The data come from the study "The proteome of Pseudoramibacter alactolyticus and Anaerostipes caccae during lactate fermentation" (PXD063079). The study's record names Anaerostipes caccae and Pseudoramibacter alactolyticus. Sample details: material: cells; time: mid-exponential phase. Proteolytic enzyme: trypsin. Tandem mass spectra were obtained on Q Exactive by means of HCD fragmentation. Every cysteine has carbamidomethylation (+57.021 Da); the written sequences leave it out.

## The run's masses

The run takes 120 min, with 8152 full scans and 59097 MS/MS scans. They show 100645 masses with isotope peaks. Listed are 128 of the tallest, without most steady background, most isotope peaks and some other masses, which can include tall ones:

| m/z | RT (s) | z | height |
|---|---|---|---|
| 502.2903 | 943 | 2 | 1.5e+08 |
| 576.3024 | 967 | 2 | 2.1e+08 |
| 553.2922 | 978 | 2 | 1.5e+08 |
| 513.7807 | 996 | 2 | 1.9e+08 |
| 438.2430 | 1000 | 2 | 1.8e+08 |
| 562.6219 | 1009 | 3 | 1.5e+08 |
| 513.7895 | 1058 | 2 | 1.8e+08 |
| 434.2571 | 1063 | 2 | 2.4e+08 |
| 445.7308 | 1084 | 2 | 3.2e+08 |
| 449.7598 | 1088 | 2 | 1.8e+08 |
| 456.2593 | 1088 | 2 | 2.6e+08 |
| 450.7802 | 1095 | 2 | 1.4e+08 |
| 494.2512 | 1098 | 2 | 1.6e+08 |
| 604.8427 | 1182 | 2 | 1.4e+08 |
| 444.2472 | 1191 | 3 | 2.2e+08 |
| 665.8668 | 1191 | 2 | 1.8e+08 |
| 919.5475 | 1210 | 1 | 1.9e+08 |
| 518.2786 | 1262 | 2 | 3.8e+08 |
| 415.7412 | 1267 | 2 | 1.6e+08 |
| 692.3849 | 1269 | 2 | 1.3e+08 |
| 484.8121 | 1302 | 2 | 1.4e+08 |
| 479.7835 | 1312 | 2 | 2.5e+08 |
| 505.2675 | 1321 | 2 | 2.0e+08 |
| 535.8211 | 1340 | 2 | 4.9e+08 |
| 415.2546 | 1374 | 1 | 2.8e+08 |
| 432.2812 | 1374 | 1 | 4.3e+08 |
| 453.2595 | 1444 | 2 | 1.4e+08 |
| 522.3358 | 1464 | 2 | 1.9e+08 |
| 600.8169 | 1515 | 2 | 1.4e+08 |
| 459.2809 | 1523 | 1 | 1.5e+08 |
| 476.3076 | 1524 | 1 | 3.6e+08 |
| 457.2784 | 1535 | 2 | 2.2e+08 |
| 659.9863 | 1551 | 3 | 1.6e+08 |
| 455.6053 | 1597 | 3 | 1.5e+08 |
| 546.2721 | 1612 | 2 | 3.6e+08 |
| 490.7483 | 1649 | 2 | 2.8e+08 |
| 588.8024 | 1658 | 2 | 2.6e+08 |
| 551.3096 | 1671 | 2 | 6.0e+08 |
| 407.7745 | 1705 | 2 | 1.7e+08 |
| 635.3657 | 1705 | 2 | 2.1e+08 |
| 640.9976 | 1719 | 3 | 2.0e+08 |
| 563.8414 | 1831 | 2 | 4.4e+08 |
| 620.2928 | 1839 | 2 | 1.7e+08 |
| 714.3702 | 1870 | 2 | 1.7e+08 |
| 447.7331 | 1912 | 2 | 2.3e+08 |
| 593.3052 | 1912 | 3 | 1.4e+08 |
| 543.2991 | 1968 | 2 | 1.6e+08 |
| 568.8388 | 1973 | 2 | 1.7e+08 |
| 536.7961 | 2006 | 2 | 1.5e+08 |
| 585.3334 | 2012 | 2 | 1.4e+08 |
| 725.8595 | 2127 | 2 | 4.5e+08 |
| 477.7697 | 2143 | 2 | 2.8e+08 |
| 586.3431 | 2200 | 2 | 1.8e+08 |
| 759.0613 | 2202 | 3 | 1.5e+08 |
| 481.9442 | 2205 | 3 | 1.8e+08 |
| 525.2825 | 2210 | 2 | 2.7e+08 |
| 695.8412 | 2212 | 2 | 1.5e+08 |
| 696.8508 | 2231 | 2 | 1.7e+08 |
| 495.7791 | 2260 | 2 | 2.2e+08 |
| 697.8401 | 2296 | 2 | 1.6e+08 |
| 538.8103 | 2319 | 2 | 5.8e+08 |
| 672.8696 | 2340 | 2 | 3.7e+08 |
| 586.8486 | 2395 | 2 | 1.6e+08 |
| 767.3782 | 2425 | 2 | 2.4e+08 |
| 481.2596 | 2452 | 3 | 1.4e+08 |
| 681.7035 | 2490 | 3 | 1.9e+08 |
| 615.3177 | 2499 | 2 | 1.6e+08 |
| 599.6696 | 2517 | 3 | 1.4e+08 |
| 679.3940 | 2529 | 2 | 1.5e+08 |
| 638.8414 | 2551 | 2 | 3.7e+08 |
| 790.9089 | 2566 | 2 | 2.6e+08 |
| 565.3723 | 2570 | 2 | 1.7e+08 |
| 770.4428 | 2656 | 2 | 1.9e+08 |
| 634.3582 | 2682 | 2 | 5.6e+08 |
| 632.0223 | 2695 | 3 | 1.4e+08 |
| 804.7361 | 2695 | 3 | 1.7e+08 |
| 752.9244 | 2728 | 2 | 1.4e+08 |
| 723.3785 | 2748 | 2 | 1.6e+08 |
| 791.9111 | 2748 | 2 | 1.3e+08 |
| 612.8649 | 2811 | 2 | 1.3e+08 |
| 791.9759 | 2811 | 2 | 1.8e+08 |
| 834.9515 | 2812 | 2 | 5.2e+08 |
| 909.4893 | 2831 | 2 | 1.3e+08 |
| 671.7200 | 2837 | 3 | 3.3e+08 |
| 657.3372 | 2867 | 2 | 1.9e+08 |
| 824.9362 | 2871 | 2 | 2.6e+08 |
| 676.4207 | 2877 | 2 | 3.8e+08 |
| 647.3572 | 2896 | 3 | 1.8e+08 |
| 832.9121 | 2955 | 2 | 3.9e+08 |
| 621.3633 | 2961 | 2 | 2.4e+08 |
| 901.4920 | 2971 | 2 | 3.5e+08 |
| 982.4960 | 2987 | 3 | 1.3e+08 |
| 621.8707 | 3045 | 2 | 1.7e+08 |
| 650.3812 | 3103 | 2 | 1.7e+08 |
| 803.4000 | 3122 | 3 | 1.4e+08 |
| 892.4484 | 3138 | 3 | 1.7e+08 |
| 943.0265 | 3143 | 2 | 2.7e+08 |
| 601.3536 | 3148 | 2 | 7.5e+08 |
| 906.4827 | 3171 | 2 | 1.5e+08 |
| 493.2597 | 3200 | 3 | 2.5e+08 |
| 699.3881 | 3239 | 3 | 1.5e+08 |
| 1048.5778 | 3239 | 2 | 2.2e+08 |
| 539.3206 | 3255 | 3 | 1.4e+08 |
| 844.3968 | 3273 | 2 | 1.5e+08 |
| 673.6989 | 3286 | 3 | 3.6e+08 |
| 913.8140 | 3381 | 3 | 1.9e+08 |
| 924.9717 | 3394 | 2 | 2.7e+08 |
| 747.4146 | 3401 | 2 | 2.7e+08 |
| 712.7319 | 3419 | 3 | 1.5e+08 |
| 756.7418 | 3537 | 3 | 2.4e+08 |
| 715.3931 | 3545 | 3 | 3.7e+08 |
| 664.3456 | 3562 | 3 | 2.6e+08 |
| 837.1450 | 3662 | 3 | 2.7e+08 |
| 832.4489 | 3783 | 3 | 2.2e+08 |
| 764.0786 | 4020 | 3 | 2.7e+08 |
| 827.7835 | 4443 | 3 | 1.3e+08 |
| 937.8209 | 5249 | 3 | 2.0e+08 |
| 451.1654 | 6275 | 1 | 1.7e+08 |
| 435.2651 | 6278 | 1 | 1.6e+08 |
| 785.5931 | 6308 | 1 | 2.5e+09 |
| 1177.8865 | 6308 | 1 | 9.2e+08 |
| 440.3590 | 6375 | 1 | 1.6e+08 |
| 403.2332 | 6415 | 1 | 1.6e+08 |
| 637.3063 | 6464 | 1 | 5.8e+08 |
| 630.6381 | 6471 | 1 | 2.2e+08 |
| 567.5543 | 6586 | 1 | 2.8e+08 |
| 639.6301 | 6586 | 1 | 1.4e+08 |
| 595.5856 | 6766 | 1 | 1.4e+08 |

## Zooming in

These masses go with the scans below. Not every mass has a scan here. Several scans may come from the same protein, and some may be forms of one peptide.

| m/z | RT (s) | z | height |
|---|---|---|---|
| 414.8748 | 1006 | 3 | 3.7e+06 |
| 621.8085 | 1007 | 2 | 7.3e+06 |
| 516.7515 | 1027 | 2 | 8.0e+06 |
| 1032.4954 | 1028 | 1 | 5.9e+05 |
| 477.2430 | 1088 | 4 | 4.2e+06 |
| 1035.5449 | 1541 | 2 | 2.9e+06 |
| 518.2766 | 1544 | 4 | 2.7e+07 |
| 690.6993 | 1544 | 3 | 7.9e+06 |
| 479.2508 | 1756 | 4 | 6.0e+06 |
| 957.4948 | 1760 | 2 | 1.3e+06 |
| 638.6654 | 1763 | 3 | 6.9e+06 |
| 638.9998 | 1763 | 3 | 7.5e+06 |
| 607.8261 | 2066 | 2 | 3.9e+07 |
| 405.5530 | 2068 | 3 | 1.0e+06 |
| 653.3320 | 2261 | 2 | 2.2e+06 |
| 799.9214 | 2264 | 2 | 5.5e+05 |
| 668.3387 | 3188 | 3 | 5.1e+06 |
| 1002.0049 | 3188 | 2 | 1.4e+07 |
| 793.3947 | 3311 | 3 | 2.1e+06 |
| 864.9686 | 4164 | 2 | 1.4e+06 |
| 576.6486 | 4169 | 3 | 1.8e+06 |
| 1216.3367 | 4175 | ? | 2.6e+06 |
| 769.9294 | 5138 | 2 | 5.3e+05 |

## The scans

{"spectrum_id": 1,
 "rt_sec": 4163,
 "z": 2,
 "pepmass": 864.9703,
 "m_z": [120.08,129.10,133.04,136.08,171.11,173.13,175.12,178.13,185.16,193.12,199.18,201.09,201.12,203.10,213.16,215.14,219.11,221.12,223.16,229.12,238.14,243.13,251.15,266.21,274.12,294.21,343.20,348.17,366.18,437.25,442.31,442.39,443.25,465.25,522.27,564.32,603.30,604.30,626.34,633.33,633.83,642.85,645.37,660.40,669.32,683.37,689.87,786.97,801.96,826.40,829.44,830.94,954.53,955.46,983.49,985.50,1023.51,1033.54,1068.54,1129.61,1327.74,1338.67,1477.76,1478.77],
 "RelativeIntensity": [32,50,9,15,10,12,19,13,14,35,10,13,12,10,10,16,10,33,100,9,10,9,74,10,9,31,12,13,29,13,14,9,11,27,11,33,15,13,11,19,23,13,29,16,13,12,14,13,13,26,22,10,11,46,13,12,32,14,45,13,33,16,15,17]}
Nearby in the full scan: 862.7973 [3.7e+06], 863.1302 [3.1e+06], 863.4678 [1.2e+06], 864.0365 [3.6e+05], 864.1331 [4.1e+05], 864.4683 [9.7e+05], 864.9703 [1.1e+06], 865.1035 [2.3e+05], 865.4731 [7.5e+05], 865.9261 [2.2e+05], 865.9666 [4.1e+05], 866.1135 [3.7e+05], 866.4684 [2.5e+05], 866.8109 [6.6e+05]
Identified fragments:
* 660.40 = y6
* 251.15 = b2 +HI
* 366.18 = b3 +D
* 465.25 = b4 +V
* 564.32 = b5 +V
* 826.40 = b7 +FD
* 955.46 = b8 +E
* 1068.54 = b9 +I
* 201.09 = y2-H2O
* 443.25 = y8-NH3 2+
* 348.17 = b3-H2O
* 633.33 = b11-H2O 2+
* 689.87 = b12-H2O 2+
* 223.16 = a2
* 437.25 = a4
* 173.13 = internal-SI-CO
* 201.12 = internal-SI
* 215.14 = internal-EI-CO
* 229.12 = internal-ID
* 243.13 = internal-EI
* 442.31 = internal-IKSI
* 120.08 = immonium F
* 633.83 = b11-H2O 2+ isotope
Top hit: HIDVVFDEIKSILEA at M+1 (99%)
From: Adenylate kinase (adk, B0MGV8, Anaerostipes caccae)

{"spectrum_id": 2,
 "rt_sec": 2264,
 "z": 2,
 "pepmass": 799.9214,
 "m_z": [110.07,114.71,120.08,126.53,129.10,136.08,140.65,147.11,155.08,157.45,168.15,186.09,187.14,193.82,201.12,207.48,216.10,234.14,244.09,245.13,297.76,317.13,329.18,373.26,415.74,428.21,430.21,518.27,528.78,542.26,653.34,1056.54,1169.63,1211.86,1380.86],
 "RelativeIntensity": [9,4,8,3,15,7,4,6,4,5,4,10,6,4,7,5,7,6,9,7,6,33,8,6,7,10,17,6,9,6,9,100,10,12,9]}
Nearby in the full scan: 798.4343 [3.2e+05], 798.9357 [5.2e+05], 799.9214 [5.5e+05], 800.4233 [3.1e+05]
Identified fragments:
* 518.27 = y4
* 1056.54 = y9
* 528.78 = y9 2+
* 1169.63 = y10 +I
* 186.09 = b2 +AN
* 317.13 = b3 +M
* 430.21 = b4 +I
* 216.10 = internal-EN-CO
* 244.09 = internal-EN
* 245.13 = internal-MI
* 428.21 = internal-LAEN
Top hit: ANMIIPQLAENQTR (90%)
From: DNA ligase (ligA, B0MAK3, Anaerostipes caccae)

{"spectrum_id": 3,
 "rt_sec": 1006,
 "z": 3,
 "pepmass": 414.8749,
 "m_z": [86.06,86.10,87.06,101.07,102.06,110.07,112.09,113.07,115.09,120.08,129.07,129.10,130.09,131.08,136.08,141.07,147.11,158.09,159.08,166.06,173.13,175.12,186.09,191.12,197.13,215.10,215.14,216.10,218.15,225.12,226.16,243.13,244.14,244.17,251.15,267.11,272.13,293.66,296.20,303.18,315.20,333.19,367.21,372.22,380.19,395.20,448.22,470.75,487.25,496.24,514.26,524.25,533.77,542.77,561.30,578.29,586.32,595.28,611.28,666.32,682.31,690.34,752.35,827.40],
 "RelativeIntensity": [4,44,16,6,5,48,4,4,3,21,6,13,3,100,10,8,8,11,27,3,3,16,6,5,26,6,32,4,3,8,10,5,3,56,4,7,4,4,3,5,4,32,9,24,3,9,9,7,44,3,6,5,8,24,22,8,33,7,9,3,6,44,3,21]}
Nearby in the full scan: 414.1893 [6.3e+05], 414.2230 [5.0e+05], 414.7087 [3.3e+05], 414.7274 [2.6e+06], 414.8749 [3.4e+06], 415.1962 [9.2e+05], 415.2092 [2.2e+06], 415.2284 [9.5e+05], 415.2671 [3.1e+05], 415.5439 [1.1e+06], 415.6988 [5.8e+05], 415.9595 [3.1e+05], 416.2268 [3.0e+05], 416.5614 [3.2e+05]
Identified fragments:
* 175.12 = y1 +R
* 333.19 = y3 +GT
* 448.22 = y4 +D
* 561.30 = y5 +I
* 690.34 = y6 +E
* 827.40 = y7 +H
* 470.75 = y8 2+ +L
* 514.26 = y9 2+ +S
* 542.77 = y10 2+ +G
* 578.29 = y11 2+ +A
* 159.08 = b2 +SA
* 216.10 = b3 +G
* 682.31 = b7
* 158.09 = y1-NH3
* 533.77 = y10-H2O 2+
* 141.07 = b2-H2O
* 131.08 = a2
* 101.07 = internal-AG-CO
* 129.07 = internal-AG
* 215.14 = internal-EI-CO
* 225.12 = internal-EI-H2O
* 243.13 = internal-EI
* 251.15 = internal-LH
* 267.11 = internal-HE
* 380.19 = internal-LHE
* 395.20 = internal-GSLH
* 86.10 = immonium L/I
* 102.06 = immonium E
* 110.07 = immonium H
* 112.09 = immonium R-NH3
Top hit: SAGSLHEIDGTR (99%)
From: Adenylate kinase (adk, B0MGV8, Anaerostipes caccae)

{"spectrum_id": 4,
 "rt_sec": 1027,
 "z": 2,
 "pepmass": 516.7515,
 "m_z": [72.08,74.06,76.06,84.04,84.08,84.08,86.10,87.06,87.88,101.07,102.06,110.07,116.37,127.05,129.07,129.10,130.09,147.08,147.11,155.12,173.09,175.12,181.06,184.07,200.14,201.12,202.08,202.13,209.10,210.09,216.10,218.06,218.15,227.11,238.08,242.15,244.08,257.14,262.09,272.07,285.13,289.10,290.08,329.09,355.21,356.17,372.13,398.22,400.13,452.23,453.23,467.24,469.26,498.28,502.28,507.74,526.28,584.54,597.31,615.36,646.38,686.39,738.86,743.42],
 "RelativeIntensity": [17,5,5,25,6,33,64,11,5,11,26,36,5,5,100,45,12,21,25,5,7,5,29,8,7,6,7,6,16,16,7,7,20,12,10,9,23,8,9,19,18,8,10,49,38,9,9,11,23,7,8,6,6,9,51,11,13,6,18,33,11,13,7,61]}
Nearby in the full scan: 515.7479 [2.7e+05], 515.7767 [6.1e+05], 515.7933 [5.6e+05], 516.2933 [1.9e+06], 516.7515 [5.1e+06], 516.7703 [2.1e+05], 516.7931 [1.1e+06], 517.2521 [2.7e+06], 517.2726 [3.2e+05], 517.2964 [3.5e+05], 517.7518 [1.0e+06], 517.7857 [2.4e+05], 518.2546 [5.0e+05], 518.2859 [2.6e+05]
Identified fragments:
* 147.11 = y1 +K
* 218.15 = y2 +A
* 355.21 = y3 +H
* 502.28 = y4 +F
* 615.36 = y5 +I
* 686.39 = y6 +A
* 743.42 = y7 +G
* 452.23 = y8 2+ +C
* 290.08 = b2 +EC
* 129.10 = y1-H2O
* 130.09 = y1-NH3
* 200.14 = y2-H2O
* 201.12 = y2-NH3
* 272.07 = b2-H2O
* 329.09 = b3-H2O
* 400.13 = b4-H2O
* 102.06 = a1
* 262.09 = a2
* 507.74 = precursor-H2O 2+
* 101.07 = internal-GA-CO
* 129.07 = internal-GA
* 209.10 = internal-HA
* 218.06 = internal-CG
* 242.15 = internal-GAI
* 257.14 = internal-FH-CO
* 285.13 = internal-FH
* 289.10 = internal-CGA
* 356.17 = internal-FHA
* 398.22 = internal-IFH
* 469.26 = internal-AIFH
* 84.04 = immonium E-H2O
* 84.08 = immonium K-NH3
* 86.10 = immonium L/I
* 110.07 = immonium H
Top hit: ECGAIFHAK (99%)
From: Adenylate kinase (adk, B0MGV8, Anaerostipes caccae)

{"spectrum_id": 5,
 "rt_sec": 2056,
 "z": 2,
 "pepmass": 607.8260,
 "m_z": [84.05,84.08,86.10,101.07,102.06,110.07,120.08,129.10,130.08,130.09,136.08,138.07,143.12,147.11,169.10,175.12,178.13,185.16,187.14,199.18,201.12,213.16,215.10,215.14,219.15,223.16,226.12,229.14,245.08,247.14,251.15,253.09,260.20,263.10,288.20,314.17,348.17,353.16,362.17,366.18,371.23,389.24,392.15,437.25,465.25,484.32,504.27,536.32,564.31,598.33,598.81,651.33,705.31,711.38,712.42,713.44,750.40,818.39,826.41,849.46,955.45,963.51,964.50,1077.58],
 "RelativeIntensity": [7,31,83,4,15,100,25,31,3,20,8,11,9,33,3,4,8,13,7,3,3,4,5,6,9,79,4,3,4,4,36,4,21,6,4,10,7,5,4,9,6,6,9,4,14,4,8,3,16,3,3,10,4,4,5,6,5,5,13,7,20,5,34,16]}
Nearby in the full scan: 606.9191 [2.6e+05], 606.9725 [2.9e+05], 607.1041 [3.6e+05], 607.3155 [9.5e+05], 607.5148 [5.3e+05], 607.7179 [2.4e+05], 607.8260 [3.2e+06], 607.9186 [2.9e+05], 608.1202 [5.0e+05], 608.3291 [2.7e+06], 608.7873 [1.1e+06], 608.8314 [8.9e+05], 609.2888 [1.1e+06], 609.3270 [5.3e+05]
Identified fragments:
* 147.11 = y1 +K
* 260.20 = y2 +I
* 389.24 = y3 +E
* 504.27 = y4 +D
* 651.33 = y5 +F
* 750.40 = y6 +V
* 849.46 = y7 +V
* 964.50 = y8 +D
* 1077.58 = y9 +I
* 251.15 = b2 +HI
* 366.18 = b3 +D
* 465.25 = b4 +V
* 564.31 = b5 +V
* 711.38 = b6 +F
* 826.41 = b7 +D
* 955.45 = b8 +E
* 129.10 = y1-H2O
* 130.09 = y1-NH3
* 371.23 = y3-H2O
* 348.17 = b3-H2O
* 223.16 = a2
* 437.25 = a4
* 536.32 = a5
* 215.10 = internal-DV
* 219.15 = internal-VF-CO
* 245.08 = internal-DE
* 247.14 = internal-VF
* 263.10 = internal-FD
* 314.17 = internal-DVV
* 362.17 = internal-VFD
* 392.15 = internal-FDE
* 84.05 = immonium E-H2O
* 84.08 = immonium K-NH3
* 86.10 = immonium L/I
* 102.06 = immonium E
* 110.07 = immonium H
* 120.08 = immonium F
Top hit: HIDVVFDEIK (99%)
From: Adenylate kinase (adk, B0MGV8, Anaerostipes caccae)

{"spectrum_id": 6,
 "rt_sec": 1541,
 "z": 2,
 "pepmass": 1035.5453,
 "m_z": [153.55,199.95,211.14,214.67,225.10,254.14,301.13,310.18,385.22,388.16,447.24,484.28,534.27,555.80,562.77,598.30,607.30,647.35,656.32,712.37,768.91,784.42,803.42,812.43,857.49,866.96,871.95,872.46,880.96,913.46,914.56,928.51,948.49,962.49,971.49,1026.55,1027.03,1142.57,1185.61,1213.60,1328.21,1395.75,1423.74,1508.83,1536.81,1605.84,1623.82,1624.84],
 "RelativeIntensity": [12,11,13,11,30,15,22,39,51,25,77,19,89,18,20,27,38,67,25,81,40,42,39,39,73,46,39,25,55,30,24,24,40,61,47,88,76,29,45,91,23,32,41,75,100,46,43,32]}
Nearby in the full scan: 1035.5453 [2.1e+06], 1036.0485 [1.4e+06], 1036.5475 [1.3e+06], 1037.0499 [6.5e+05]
Identified fragments:
* 310.18 = y2 +YK
* 447.24 = y3 +H
* 534.27 = y4 +S
* 857.49 = y7 +PLI
* 928.51 = y8 +A
* 385.22 = b3 +RLD
* 484.28 = b4 +V
* 647.35 = b5 +Y
* 784.42 = b6 +H
* 913.46 = b7 +E
* 1142.57 = b9 +QT
* 1213.60 = b10 +A
* 607.30 = b10 2+
* 1423.74 = b12 +PL
* 712.37 = b12 2+
* 1536.81 = b13 +I
* 768.91 = b13 2+
* 1623.82 = b14 +S
* 812.43 = b14 2+
* 880.96 = b15 2+ +H
* 962.49 = b16 2+ +Y
* 948.49 = y16-H2O 2+
* 562.77 = b9-H2O 2+
* 598.30 = b10-H2O 2+
* 1605.84 = b14-H2O
* 803.42 = b14-H2O 2+
* 871.95 = b15-H2O 2+
* 1508.83 = a13
* 1026.55 = precursor-H2O 2+
* 1027.03 = precursor-NH3 2+
* 211.14 = internal-PL
* 225.10 = internal-SH
* 301.13 = internal-YH
* 388.16 = internal-SHY
Top hit: RLDVYHEQTAPLISHYK (99%)
From: Adenylate kinase (adk, B0MGV8, Anaerostipes caccae)

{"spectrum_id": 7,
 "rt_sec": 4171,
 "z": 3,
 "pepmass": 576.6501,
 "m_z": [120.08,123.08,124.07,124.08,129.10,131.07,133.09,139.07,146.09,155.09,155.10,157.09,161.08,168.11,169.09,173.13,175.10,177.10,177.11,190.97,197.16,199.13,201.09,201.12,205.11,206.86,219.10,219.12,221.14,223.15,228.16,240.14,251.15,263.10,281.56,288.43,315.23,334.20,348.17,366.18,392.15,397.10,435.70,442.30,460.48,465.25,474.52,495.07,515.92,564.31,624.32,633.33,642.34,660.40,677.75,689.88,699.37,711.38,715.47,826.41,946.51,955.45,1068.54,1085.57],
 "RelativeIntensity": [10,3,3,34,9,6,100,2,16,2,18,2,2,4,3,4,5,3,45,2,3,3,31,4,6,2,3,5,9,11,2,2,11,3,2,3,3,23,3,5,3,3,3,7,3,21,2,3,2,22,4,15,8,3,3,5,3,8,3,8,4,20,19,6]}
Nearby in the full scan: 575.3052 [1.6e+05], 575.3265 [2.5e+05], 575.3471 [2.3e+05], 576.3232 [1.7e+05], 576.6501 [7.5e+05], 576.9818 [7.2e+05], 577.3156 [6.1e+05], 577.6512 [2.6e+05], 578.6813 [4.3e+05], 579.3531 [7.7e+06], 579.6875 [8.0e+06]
Against scan 5, the neutral mass is about 513.29 Da heavier. Recurring here: that scan's b2, b3, b4, b5, b6, b7 and b8. Shifted by that mass: scan 5's y1 to 660.40 (y6 here).
Identified fragments:
* 219.10 = y2 +EA
* 660.40 = y6
* 251.15 = b2 +HI
* 366.18 = b3 +D
* 465.25 = b4 +V
* 564.31 = b5 +V
* 711.38 = b6 +F
* 826.41 = b7 +D
* 955.45 = b8 +E
* 1068.54 = b9 +I
* 642.34 = b11 2+ +KS
* 201.09 = y2-H2O
* 348.17 = b3-H2O
* 633.33 = b11-H2O 2+
* 689.88 = b12-H2O 2+
* 223.15 = a2
* 442.30 = internal-IKSI
* 120.08 = immonium F
Top hit: HIDVVFDEIKSILEA (90%)
From: Adenylate kinase (adk, B0MGV8, Anaerostipes caccae)

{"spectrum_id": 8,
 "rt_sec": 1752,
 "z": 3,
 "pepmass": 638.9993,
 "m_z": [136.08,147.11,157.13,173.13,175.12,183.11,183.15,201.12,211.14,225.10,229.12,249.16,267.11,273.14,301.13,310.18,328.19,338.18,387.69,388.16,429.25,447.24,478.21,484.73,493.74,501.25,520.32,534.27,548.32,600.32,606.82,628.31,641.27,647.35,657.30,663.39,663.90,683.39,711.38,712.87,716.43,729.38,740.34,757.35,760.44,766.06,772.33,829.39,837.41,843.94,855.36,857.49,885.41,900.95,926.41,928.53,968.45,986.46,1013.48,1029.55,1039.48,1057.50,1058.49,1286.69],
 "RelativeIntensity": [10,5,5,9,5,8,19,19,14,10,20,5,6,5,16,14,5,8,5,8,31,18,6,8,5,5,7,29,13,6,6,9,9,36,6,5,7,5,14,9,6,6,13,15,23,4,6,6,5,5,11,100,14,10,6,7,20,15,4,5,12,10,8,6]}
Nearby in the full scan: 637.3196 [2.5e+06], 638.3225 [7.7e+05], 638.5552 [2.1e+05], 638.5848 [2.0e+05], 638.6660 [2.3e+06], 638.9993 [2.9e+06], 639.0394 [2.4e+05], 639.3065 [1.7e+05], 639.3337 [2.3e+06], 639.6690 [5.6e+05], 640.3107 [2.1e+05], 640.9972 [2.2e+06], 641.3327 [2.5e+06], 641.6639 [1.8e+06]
Identified fragments:
* 147.11 = y1 +K
* 310.18 = y2 +Y
* 447.24 = y3 +H
* 534.27 = y4 +S
* 647.35 = y5 +I
* 760.44 = y6 +L
* 857.49 = y7 +P
* 429.25 = y7 2+
* 928.53 = y8 +A
* 1286.69 = y11 +EQT
* 900.95 = y15 2+
* 229.12 = b2 +LD
* 328.19 = b3 +V
* 628.31 = b5 +YH
* 757.35 = b6 +E
* 885.41 = b7 +Q
* 986.46 = b8 +T
* 493.74 = b8 2+
* 1057.50 = b9 +A
* 968.45 = b8-H2O
* 484.73 = b8-H2O 2+
* 1039.48 = b9-H2O
* 201.12 = a2
* 600.32 = a5
* 183.15 = internal-PL-CO
* 211.14 = internal-PL
* 225.10 = internal-SH
* 267.11 = internal-HE
* 273.14 = internal-YH-CO
* 301.13 = internal-YH
* 338.18 = internal-ISH
* 501.25 = internal-ISHY
* 548.32 = internal-PLISH
* 711.38 = internal-PLISHY
* 136.08 = immonium Y
Top hit: LDVYHEQTAPLISHYK at M+1 (99%)
From: Adenylate kinase (adk, B0MGV8, Anaerostipes caccae)

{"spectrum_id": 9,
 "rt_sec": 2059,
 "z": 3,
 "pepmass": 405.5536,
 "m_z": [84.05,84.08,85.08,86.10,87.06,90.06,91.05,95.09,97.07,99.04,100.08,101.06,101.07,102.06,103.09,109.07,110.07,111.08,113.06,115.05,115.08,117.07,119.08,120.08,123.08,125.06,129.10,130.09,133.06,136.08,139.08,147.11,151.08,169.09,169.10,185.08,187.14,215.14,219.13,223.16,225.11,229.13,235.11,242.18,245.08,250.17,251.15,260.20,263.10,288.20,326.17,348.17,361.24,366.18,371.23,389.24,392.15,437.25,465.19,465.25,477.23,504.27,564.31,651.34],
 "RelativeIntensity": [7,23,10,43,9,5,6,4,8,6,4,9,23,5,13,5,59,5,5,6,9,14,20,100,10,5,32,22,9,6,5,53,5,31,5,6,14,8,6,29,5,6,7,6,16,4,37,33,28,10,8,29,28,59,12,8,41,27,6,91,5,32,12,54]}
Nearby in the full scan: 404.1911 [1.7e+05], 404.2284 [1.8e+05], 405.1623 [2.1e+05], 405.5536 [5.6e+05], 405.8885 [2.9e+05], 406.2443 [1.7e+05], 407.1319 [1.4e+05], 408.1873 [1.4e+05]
The same neutral mass as scan 5, at another charge and at about the same time. Recurring here: that scan's b3, b4, b5, y1, y2, y3, y4 and y5.
Identified fragments:
* 147.11 = y1 +K
* 260.20 = y2 +I
* 389.24 = y3 +E
* 504.27 = y4 +D
* 651.34 = y5 +F
* 326.17 = y5 2+
* 251.15 = b2 +HI
* 366.18 = b3 +D
* 465.25 = b4 +V
* 564.31 = b5 +V
* 129.10 = y1-H2O
* 130.09 = y1-NH3
* 242.18 = y2-H2O
* 371.23 = y3-H2O
* 348.17 = b3-H2O
* 223.16 = a2
* 437.25 = a4
* 235.11 = internal-FD-CO
* 245.08 = internal-DE
* 263.10 = internal-FD
* 392.15 = internal-FDE
* 84.05 = immonium E-H2O
* 84.08 = immonium K-NH3
* 86.10 = immonium L/I
* 102.06 = immonium E
* 110.07 = immonium H
* 120.08 = immonium F
Top hit: HIDVVFDEIK (99%)
From: Adenylate kinase (adk, B0MGV8, Anaerostipes caccae)

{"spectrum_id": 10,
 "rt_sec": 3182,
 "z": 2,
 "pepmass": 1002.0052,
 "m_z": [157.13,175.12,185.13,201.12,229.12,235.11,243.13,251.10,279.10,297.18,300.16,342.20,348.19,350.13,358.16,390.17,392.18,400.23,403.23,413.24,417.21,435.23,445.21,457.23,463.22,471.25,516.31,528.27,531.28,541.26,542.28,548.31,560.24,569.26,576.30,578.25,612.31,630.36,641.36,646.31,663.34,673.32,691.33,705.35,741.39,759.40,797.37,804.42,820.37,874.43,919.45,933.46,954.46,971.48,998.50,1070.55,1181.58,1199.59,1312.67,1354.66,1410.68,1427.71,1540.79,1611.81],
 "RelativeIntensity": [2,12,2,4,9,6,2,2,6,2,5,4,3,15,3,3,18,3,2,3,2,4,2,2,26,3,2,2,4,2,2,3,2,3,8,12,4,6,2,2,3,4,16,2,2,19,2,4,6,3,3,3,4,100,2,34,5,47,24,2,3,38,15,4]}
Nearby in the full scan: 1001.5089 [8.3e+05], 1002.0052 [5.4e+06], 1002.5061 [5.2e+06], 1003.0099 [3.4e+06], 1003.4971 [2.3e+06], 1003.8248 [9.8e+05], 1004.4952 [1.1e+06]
Identified fragments:
* 175.12 = y1 +R
* 403.23 = y3 +ID
* 516.31 = y4 +I
* 630.36 = y5 +N
* 759.40 = y6 +E
* 874.43 = y7 +D
* 971.48 = y8 +P
* 1070.55 = y9 +V
* 1199.59 = y10 +E
* 1312.67 = y11 +I
* 1427.71 = y12 +D
* 1540.79 = y13 +L
* 1611.81 = y14 +A
* 229.12 = b2 +ID
* 392.18 = b3 +Y
* 463.22 = b4 +A
* 576.30 = b5 +L
* 691.33 = b6 +D
* 804.42 = b7 +I
* 933.46 = b8 +E
* 741.39 = y6-H2O
* 954.46 = y8-NH3
* 1181.58 = y10-H2O
* 1410.68 = y12-NH3
* 705.35 = y12-H2O 2+
* 445.21 = b4-H2O
* 673.32 = b6-H2O
* 201.12 = a2
* 435.23 = a4
* 548.31 = a5
* 663.34 = a6
* 157.13 = internal-AL-CO
* 185.13 = internal-AL
* 235.11 = internal-YA
* 243.13 = internal-IE
* 251.10 = internal-DY-CO
* 279.10 = internal-DY
* 300.16 = internal-ALD
* 342.20 = internal-LDI
* 348.19 = internal-YAL
* 350.13 = internal-DYA
* 358.16 = internal-DIE
* 413.24 = internal-ALDI
* 457.23 = internal-DIEV
* 569.26 = internal-PDENI
Top hit: IDYALDIEVPDENIIDR (99%)
From: Adenylate kinase (adk, B0MGV8, Anaerostipes caccae)
Probable second peptide in the scan: IM[+15.9949]ELM[+15.9949]AAVDSWIPDPQR, charge 2, m/z 1002.49; its peaks: b3 390.17, y3 400.23, y5 612.31, y8 998.50

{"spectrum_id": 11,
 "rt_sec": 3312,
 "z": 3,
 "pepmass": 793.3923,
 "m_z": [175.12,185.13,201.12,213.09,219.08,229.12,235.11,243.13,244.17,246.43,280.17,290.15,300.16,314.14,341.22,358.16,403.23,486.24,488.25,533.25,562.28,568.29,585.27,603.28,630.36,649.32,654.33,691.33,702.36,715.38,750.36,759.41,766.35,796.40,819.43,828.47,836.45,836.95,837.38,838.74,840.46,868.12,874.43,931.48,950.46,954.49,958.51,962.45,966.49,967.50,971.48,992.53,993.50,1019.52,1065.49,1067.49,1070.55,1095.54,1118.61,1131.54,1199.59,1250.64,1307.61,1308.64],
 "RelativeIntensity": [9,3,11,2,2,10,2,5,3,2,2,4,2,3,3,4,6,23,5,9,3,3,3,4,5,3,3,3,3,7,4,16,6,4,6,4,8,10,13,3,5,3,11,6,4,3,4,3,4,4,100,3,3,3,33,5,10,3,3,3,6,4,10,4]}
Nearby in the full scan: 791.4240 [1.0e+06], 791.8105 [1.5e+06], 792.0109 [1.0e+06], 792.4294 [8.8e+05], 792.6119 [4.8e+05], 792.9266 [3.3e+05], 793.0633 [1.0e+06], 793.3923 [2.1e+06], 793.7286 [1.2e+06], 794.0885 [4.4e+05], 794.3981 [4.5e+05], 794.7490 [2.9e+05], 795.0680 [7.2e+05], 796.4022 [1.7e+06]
Identified fragments:
* 175.12 = y1 +R
* 290.15 = y2 +D
* 403.23 = y3 +I
* 630.36 = y5 +NI
* 759.41 = y6 +E
* 874.43 = y7 +D
* 971.48 = y8 +P
* 486.24 = y8 2+
* 1070.55 = y9 +V
* 1199.59 = y10 +E
* 488.25 = b4
* 603.28 = b5 +D
* 766.35 = b6 +Y
* 837.38 = b7 +A
* 950.46 = b8 +L
* 1065.49 = b9 +D
* 533.25 = b9 2+
* 1307.61 = b11 +IE
* 993.50 = y17-NH3 2+
* 585.27 = b5-H2O
* 219.08 = a2
* 185.13 = internal-AL
* 201.12 = internal-ID-CO
* 213.09 = internal-PD
* 229.12 = internal-ID
* 235.11 = internal-YA
* 243.13 = internal-IE
* 300.16 = internal-ALD
* 358.16 = internal-DIE
Top hit: DMKIDYALDIEVPDENIIDR at M+1 (99%)
From: Adenylate kinase (adk, B0MGV8, Anaerostipes caccae)

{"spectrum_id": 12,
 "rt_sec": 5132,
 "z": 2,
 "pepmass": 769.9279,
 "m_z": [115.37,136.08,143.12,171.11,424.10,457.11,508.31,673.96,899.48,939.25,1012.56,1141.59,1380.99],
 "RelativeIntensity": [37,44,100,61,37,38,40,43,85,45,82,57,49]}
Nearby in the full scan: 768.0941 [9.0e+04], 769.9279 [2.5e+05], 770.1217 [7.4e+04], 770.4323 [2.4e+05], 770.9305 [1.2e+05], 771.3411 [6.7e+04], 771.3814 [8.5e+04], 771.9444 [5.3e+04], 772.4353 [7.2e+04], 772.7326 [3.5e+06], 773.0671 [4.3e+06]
Identified fragments:
* 508.31 = y4
* 899.48 = y7 +YDL
* 1012.56 = y8 +L
* 1141.59 = y9 +E
* 171.11 = b2 +GL
* 143.12 = a2
* 136.08 = immonium Y
Top hit: GLLNELYDLFTLK (90%)
From: DNA ligase (ligA, B0MAK3, Anaerostipes caccae)

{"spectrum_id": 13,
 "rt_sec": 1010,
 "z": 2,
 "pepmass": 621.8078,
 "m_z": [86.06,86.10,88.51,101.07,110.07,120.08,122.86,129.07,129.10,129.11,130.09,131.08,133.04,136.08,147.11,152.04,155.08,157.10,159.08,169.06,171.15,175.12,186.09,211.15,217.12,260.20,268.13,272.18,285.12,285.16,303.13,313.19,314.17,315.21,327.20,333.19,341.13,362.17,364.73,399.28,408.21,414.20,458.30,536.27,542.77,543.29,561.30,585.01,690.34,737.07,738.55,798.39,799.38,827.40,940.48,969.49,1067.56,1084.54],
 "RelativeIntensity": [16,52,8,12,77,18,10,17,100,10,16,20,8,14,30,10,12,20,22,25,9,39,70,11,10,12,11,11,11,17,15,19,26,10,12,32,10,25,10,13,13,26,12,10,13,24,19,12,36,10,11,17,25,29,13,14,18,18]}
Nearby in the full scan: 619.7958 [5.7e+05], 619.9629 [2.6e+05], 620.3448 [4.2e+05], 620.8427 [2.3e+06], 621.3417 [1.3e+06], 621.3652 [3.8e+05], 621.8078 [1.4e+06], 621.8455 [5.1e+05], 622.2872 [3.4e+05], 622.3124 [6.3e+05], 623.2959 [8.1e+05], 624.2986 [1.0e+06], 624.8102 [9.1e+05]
Same neutral mass as scan 3, in a different charge state and at about the same time. Shared peaks include that scan's b2, y1, y3, y5, y6, y7 and y10 2+.
Identified fragments:
* 175.12 = y1 +R
* 333.19 = y3 +GT
* 561.30 = y5 +ID
* 690.34 = y6 +E
* 827.40 = y7 +H
* 414.20 = y7 2+
* 1084.54 = y10 +GSL
* 542.77 = y10 2+
* 159.08 = b2 +SA
* 303.13 = b4 +GS
* 543.29 = y5-H2O
* 285.12 = b4-H2O
* 131.08 = a2
* 86.10 = immonium L/I
* 110.07 = immonium H
Top hit: SAGSLHEIDGTR (99%)
From: Adenylate kinase (adk, B0MGV8, Anaerostipes caccae)

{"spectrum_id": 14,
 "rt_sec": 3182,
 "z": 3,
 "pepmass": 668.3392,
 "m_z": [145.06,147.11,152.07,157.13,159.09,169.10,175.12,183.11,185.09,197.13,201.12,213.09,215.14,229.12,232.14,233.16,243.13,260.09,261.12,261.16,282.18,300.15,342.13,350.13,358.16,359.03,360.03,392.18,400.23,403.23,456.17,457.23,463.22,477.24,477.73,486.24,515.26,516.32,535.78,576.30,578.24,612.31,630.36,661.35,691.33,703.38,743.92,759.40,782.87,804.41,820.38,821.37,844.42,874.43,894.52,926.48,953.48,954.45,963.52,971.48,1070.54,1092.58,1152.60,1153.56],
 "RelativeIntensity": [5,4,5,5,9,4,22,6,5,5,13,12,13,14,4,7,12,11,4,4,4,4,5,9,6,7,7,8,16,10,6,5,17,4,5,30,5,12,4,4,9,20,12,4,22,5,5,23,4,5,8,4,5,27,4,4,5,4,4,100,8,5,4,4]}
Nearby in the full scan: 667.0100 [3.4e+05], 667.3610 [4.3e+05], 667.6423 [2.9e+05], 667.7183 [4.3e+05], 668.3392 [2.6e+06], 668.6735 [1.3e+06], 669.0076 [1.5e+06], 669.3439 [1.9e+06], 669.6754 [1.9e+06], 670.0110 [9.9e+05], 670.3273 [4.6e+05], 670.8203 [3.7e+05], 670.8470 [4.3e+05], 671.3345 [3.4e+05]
Same neutral mass as scan 10, at another charge and at about the same time. Shared peaks include that scan's y1, y3, y4, y5, y6, y7, y8 and y9.
Identified fragments:
* 175.12 = y1 +R
* 403.23 = y3 +ID
* 516.32 = y4 +I
* 630.36 = y5 +N
* 759.40 = y6 +E
* 874.43 = y7 +D
* 971.48 = y8 +P
* 486.24 = y8 2+
* 1070.54 = y9 +V
* 535.78 = y9 2+
* 229.12 = b2 +ID
* 392.18 = b3 +Y
* 463.22 = b4 +A
* 576.30 = b5 +L
* 691.33 = b6 +D
* 804.41 = b7 +I
* 953.48 = y8-H2O
* 954.45 = y8-NH3
* 477.24 = y8-H2O 2+
* 477.73 = y8-NH3 2+
* 201.12 = a2
* 185.09 = internal-PD-CO
* 197.13 = internal-VP
* 213.09 = internal-PD
* 215.14 = internal-IE-CO
* 243.13 = internal-IE
* 300.15 = internal-ALD
* 342.13 = internal-PDE
* 350.13 = internal-DYA
* 358.16 = internal-DIE
* 456.17 = internal-PDEN
* 457.23 = internal-DIEV
Top hit: IDYALDIEVPDENIIDR (99%)
From: Adenylate kinase (adk, B0MGV8, Anaerostipes caccae)

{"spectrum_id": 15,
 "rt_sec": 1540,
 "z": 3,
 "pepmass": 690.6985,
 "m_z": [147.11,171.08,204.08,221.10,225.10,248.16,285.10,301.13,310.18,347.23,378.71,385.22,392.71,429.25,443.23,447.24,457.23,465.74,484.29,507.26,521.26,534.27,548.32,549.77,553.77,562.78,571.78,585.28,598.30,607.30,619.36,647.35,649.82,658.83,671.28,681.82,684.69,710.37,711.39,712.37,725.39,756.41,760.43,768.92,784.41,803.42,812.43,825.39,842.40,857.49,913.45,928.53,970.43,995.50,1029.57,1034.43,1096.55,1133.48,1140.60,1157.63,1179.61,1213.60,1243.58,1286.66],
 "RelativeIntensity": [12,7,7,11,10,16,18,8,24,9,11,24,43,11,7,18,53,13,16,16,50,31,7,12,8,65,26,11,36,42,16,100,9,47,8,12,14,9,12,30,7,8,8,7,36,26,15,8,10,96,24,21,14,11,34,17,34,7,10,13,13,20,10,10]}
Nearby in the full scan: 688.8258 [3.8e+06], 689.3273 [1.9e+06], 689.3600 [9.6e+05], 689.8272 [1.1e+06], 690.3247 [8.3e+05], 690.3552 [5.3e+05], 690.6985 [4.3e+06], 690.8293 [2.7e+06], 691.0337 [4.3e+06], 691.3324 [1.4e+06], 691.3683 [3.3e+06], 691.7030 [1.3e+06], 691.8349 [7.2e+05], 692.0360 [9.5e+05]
The same neutral mass as scan 6, in a different charge state and at about the same time. Recurring here: scan 6's b12 2+, b13 2+, b14 2+, y2, y3, y4, y7 and y8.
Identified fragments:
* 147.11 = y1 +K
* 310.18 = y2 +Y
* 447.24 = y3 +H
* 534.27 = y4 +S
* 857.49 = y7 +PLI
* 429.25 = y7 2+
* 928.53 = y8 +A
* 1029.57 = y9 +T
* 1157.63 = y10 +Q
* 1286.66 = y11 +E
* 385.22 = b3 +RLD
* 484.29 = b4 +V
* 647.35 = b5 +Y
* 784.41 = b6 +H
* 392.71 = b6 2+
* 913.45 = b7 +E
* 457.23 = b7 2+
* 521.26 = b8 2+ +Q
* 571.78 = b9 2+ +T
* 1213.60 = b10 +A
* 607.30 = b10 2+
* 712.37 = b12 2+ +PL
* 768.92 = b13 2+ +I
* 812.43 = b14 2+ +S
* 1140.60 = y10-NH3
* 562.78 = b9-H2O 2+
* 598.30 = b10-H2O 2+
* 803.42 = b14-H2O 2+
* 619.36 = a5
* 756.41 = a6
* 684.69 = precursor-H2O 3+
* 225.10 = internal-SH
* 301.13 = internal-YH
* 548.32 = internal-PLISH
* 711.39 = internal-PLISHY
Top hit: RLDVYHEQTAPLISHYK (99%)
From: Adenylate kinase (adk, B0MGV8, Anaerostipes caccae)

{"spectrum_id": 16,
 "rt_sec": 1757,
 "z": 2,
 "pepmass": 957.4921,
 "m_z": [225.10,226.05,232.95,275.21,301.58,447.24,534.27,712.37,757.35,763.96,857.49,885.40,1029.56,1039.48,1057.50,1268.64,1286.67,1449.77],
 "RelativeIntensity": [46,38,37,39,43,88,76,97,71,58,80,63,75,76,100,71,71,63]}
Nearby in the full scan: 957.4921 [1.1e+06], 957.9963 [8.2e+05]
Against scan 15, the neutral mass is about 156.10 Da lighter. The peaks in common include that scan's y3, y4, y7, y9 and y11. Moved by the same mass: scan 15's b7 to 757.35 (b6 here), b10 to 1057.50 (b9 here).
Identified fragments:
* 447.24 = y3 +HYK
* 534.27 = y4 +S
* 857.49 = y7 +PLI
* 1029.56 = y9 +TA
* 1286.67 = y11 +EQ
* 712.37 = y12 2+ +H
* 757.35 = b6
* 885.40 = b7 +Q
* 1057.50 = b9 +TA
* 1268.64 = y11-H2O
* 1039.48 = b9-H2O
* 225.10 = internal-SH
Top hit: LDVYHEQTAPLISHYK (90%)
From: Adenylate kinase (adk, B0MGV8, Anaerostipes caccae)

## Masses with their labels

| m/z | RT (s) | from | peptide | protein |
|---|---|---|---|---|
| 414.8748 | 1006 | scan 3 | SAGSLHEIDGTR | adk |
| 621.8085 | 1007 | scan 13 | SAGSLHEIDGTR | adk |
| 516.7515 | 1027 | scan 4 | ECGAIFHAK | adk |
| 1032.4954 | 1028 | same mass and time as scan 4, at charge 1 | ECGAIFHAK | adk |
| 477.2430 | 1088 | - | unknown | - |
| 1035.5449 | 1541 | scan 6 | RLDVYHEQTAPLISHYK | adk |
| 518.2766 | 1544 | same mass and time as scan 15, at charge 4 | RLDVYHEQTAPLISHYK | adk |
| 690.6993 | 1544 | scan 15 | RLDVYHEQTAPLISHYK | adk |
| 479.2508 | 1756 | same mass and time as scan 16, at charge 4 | LDVYHEQTAPLISHYK | adk |
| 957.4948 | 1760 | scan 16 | LDVYHEQTAPLISHYK | adk |
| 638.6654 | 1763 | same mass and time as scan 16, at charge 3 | LDVYHEQTAPLISHYK | adk |
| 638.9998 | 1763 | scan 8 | LDVYHEQTAPLISHYK at M+1 | adk |
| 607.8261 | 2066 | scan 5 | HIDVVFDEIK | adk |
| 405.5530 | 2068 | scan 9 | HIDVVFDEIK | adk |
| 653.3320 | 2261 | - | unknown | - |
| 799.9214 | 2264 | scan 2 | ANMIIPQLAENQTR | ligA |
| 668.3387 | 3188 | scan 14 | IDYALDIEVPDENIIDR | adk |
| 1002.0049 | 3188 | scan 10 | IDYALDIEVPDENIIDR | adk |
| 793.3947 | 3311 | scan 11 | DMKIDYALDIEVPDENIIDR at M+1 | adk |
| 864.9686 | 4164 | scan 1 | HIDVVFDEIKSILEA at M+1 | adk |
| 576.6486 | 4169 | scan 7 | HIDVVFDEIKSILEA | adk |
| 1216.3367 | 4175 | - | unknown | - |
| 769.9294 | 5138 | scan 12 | GLLNELYDLFTLK | ligA |

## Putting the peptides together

- Scans 1, 3, 4, 5, 6, 7, 8, 9, 10, 11, 13, 14, 15 and 16: 8 peptides of Adenylate kinase (adk, B0MGV8, Anaerostipes caccae). These scans cover residues 104-123, 132-140 and 171-214 of its 214 residues.
- Scans 2 and 12: 2 peptides of DNA ligase (ligA, B0MAK3, Anaerostipes caccae). These scans cover residues 363-376 and 445-457 of its 651 residues.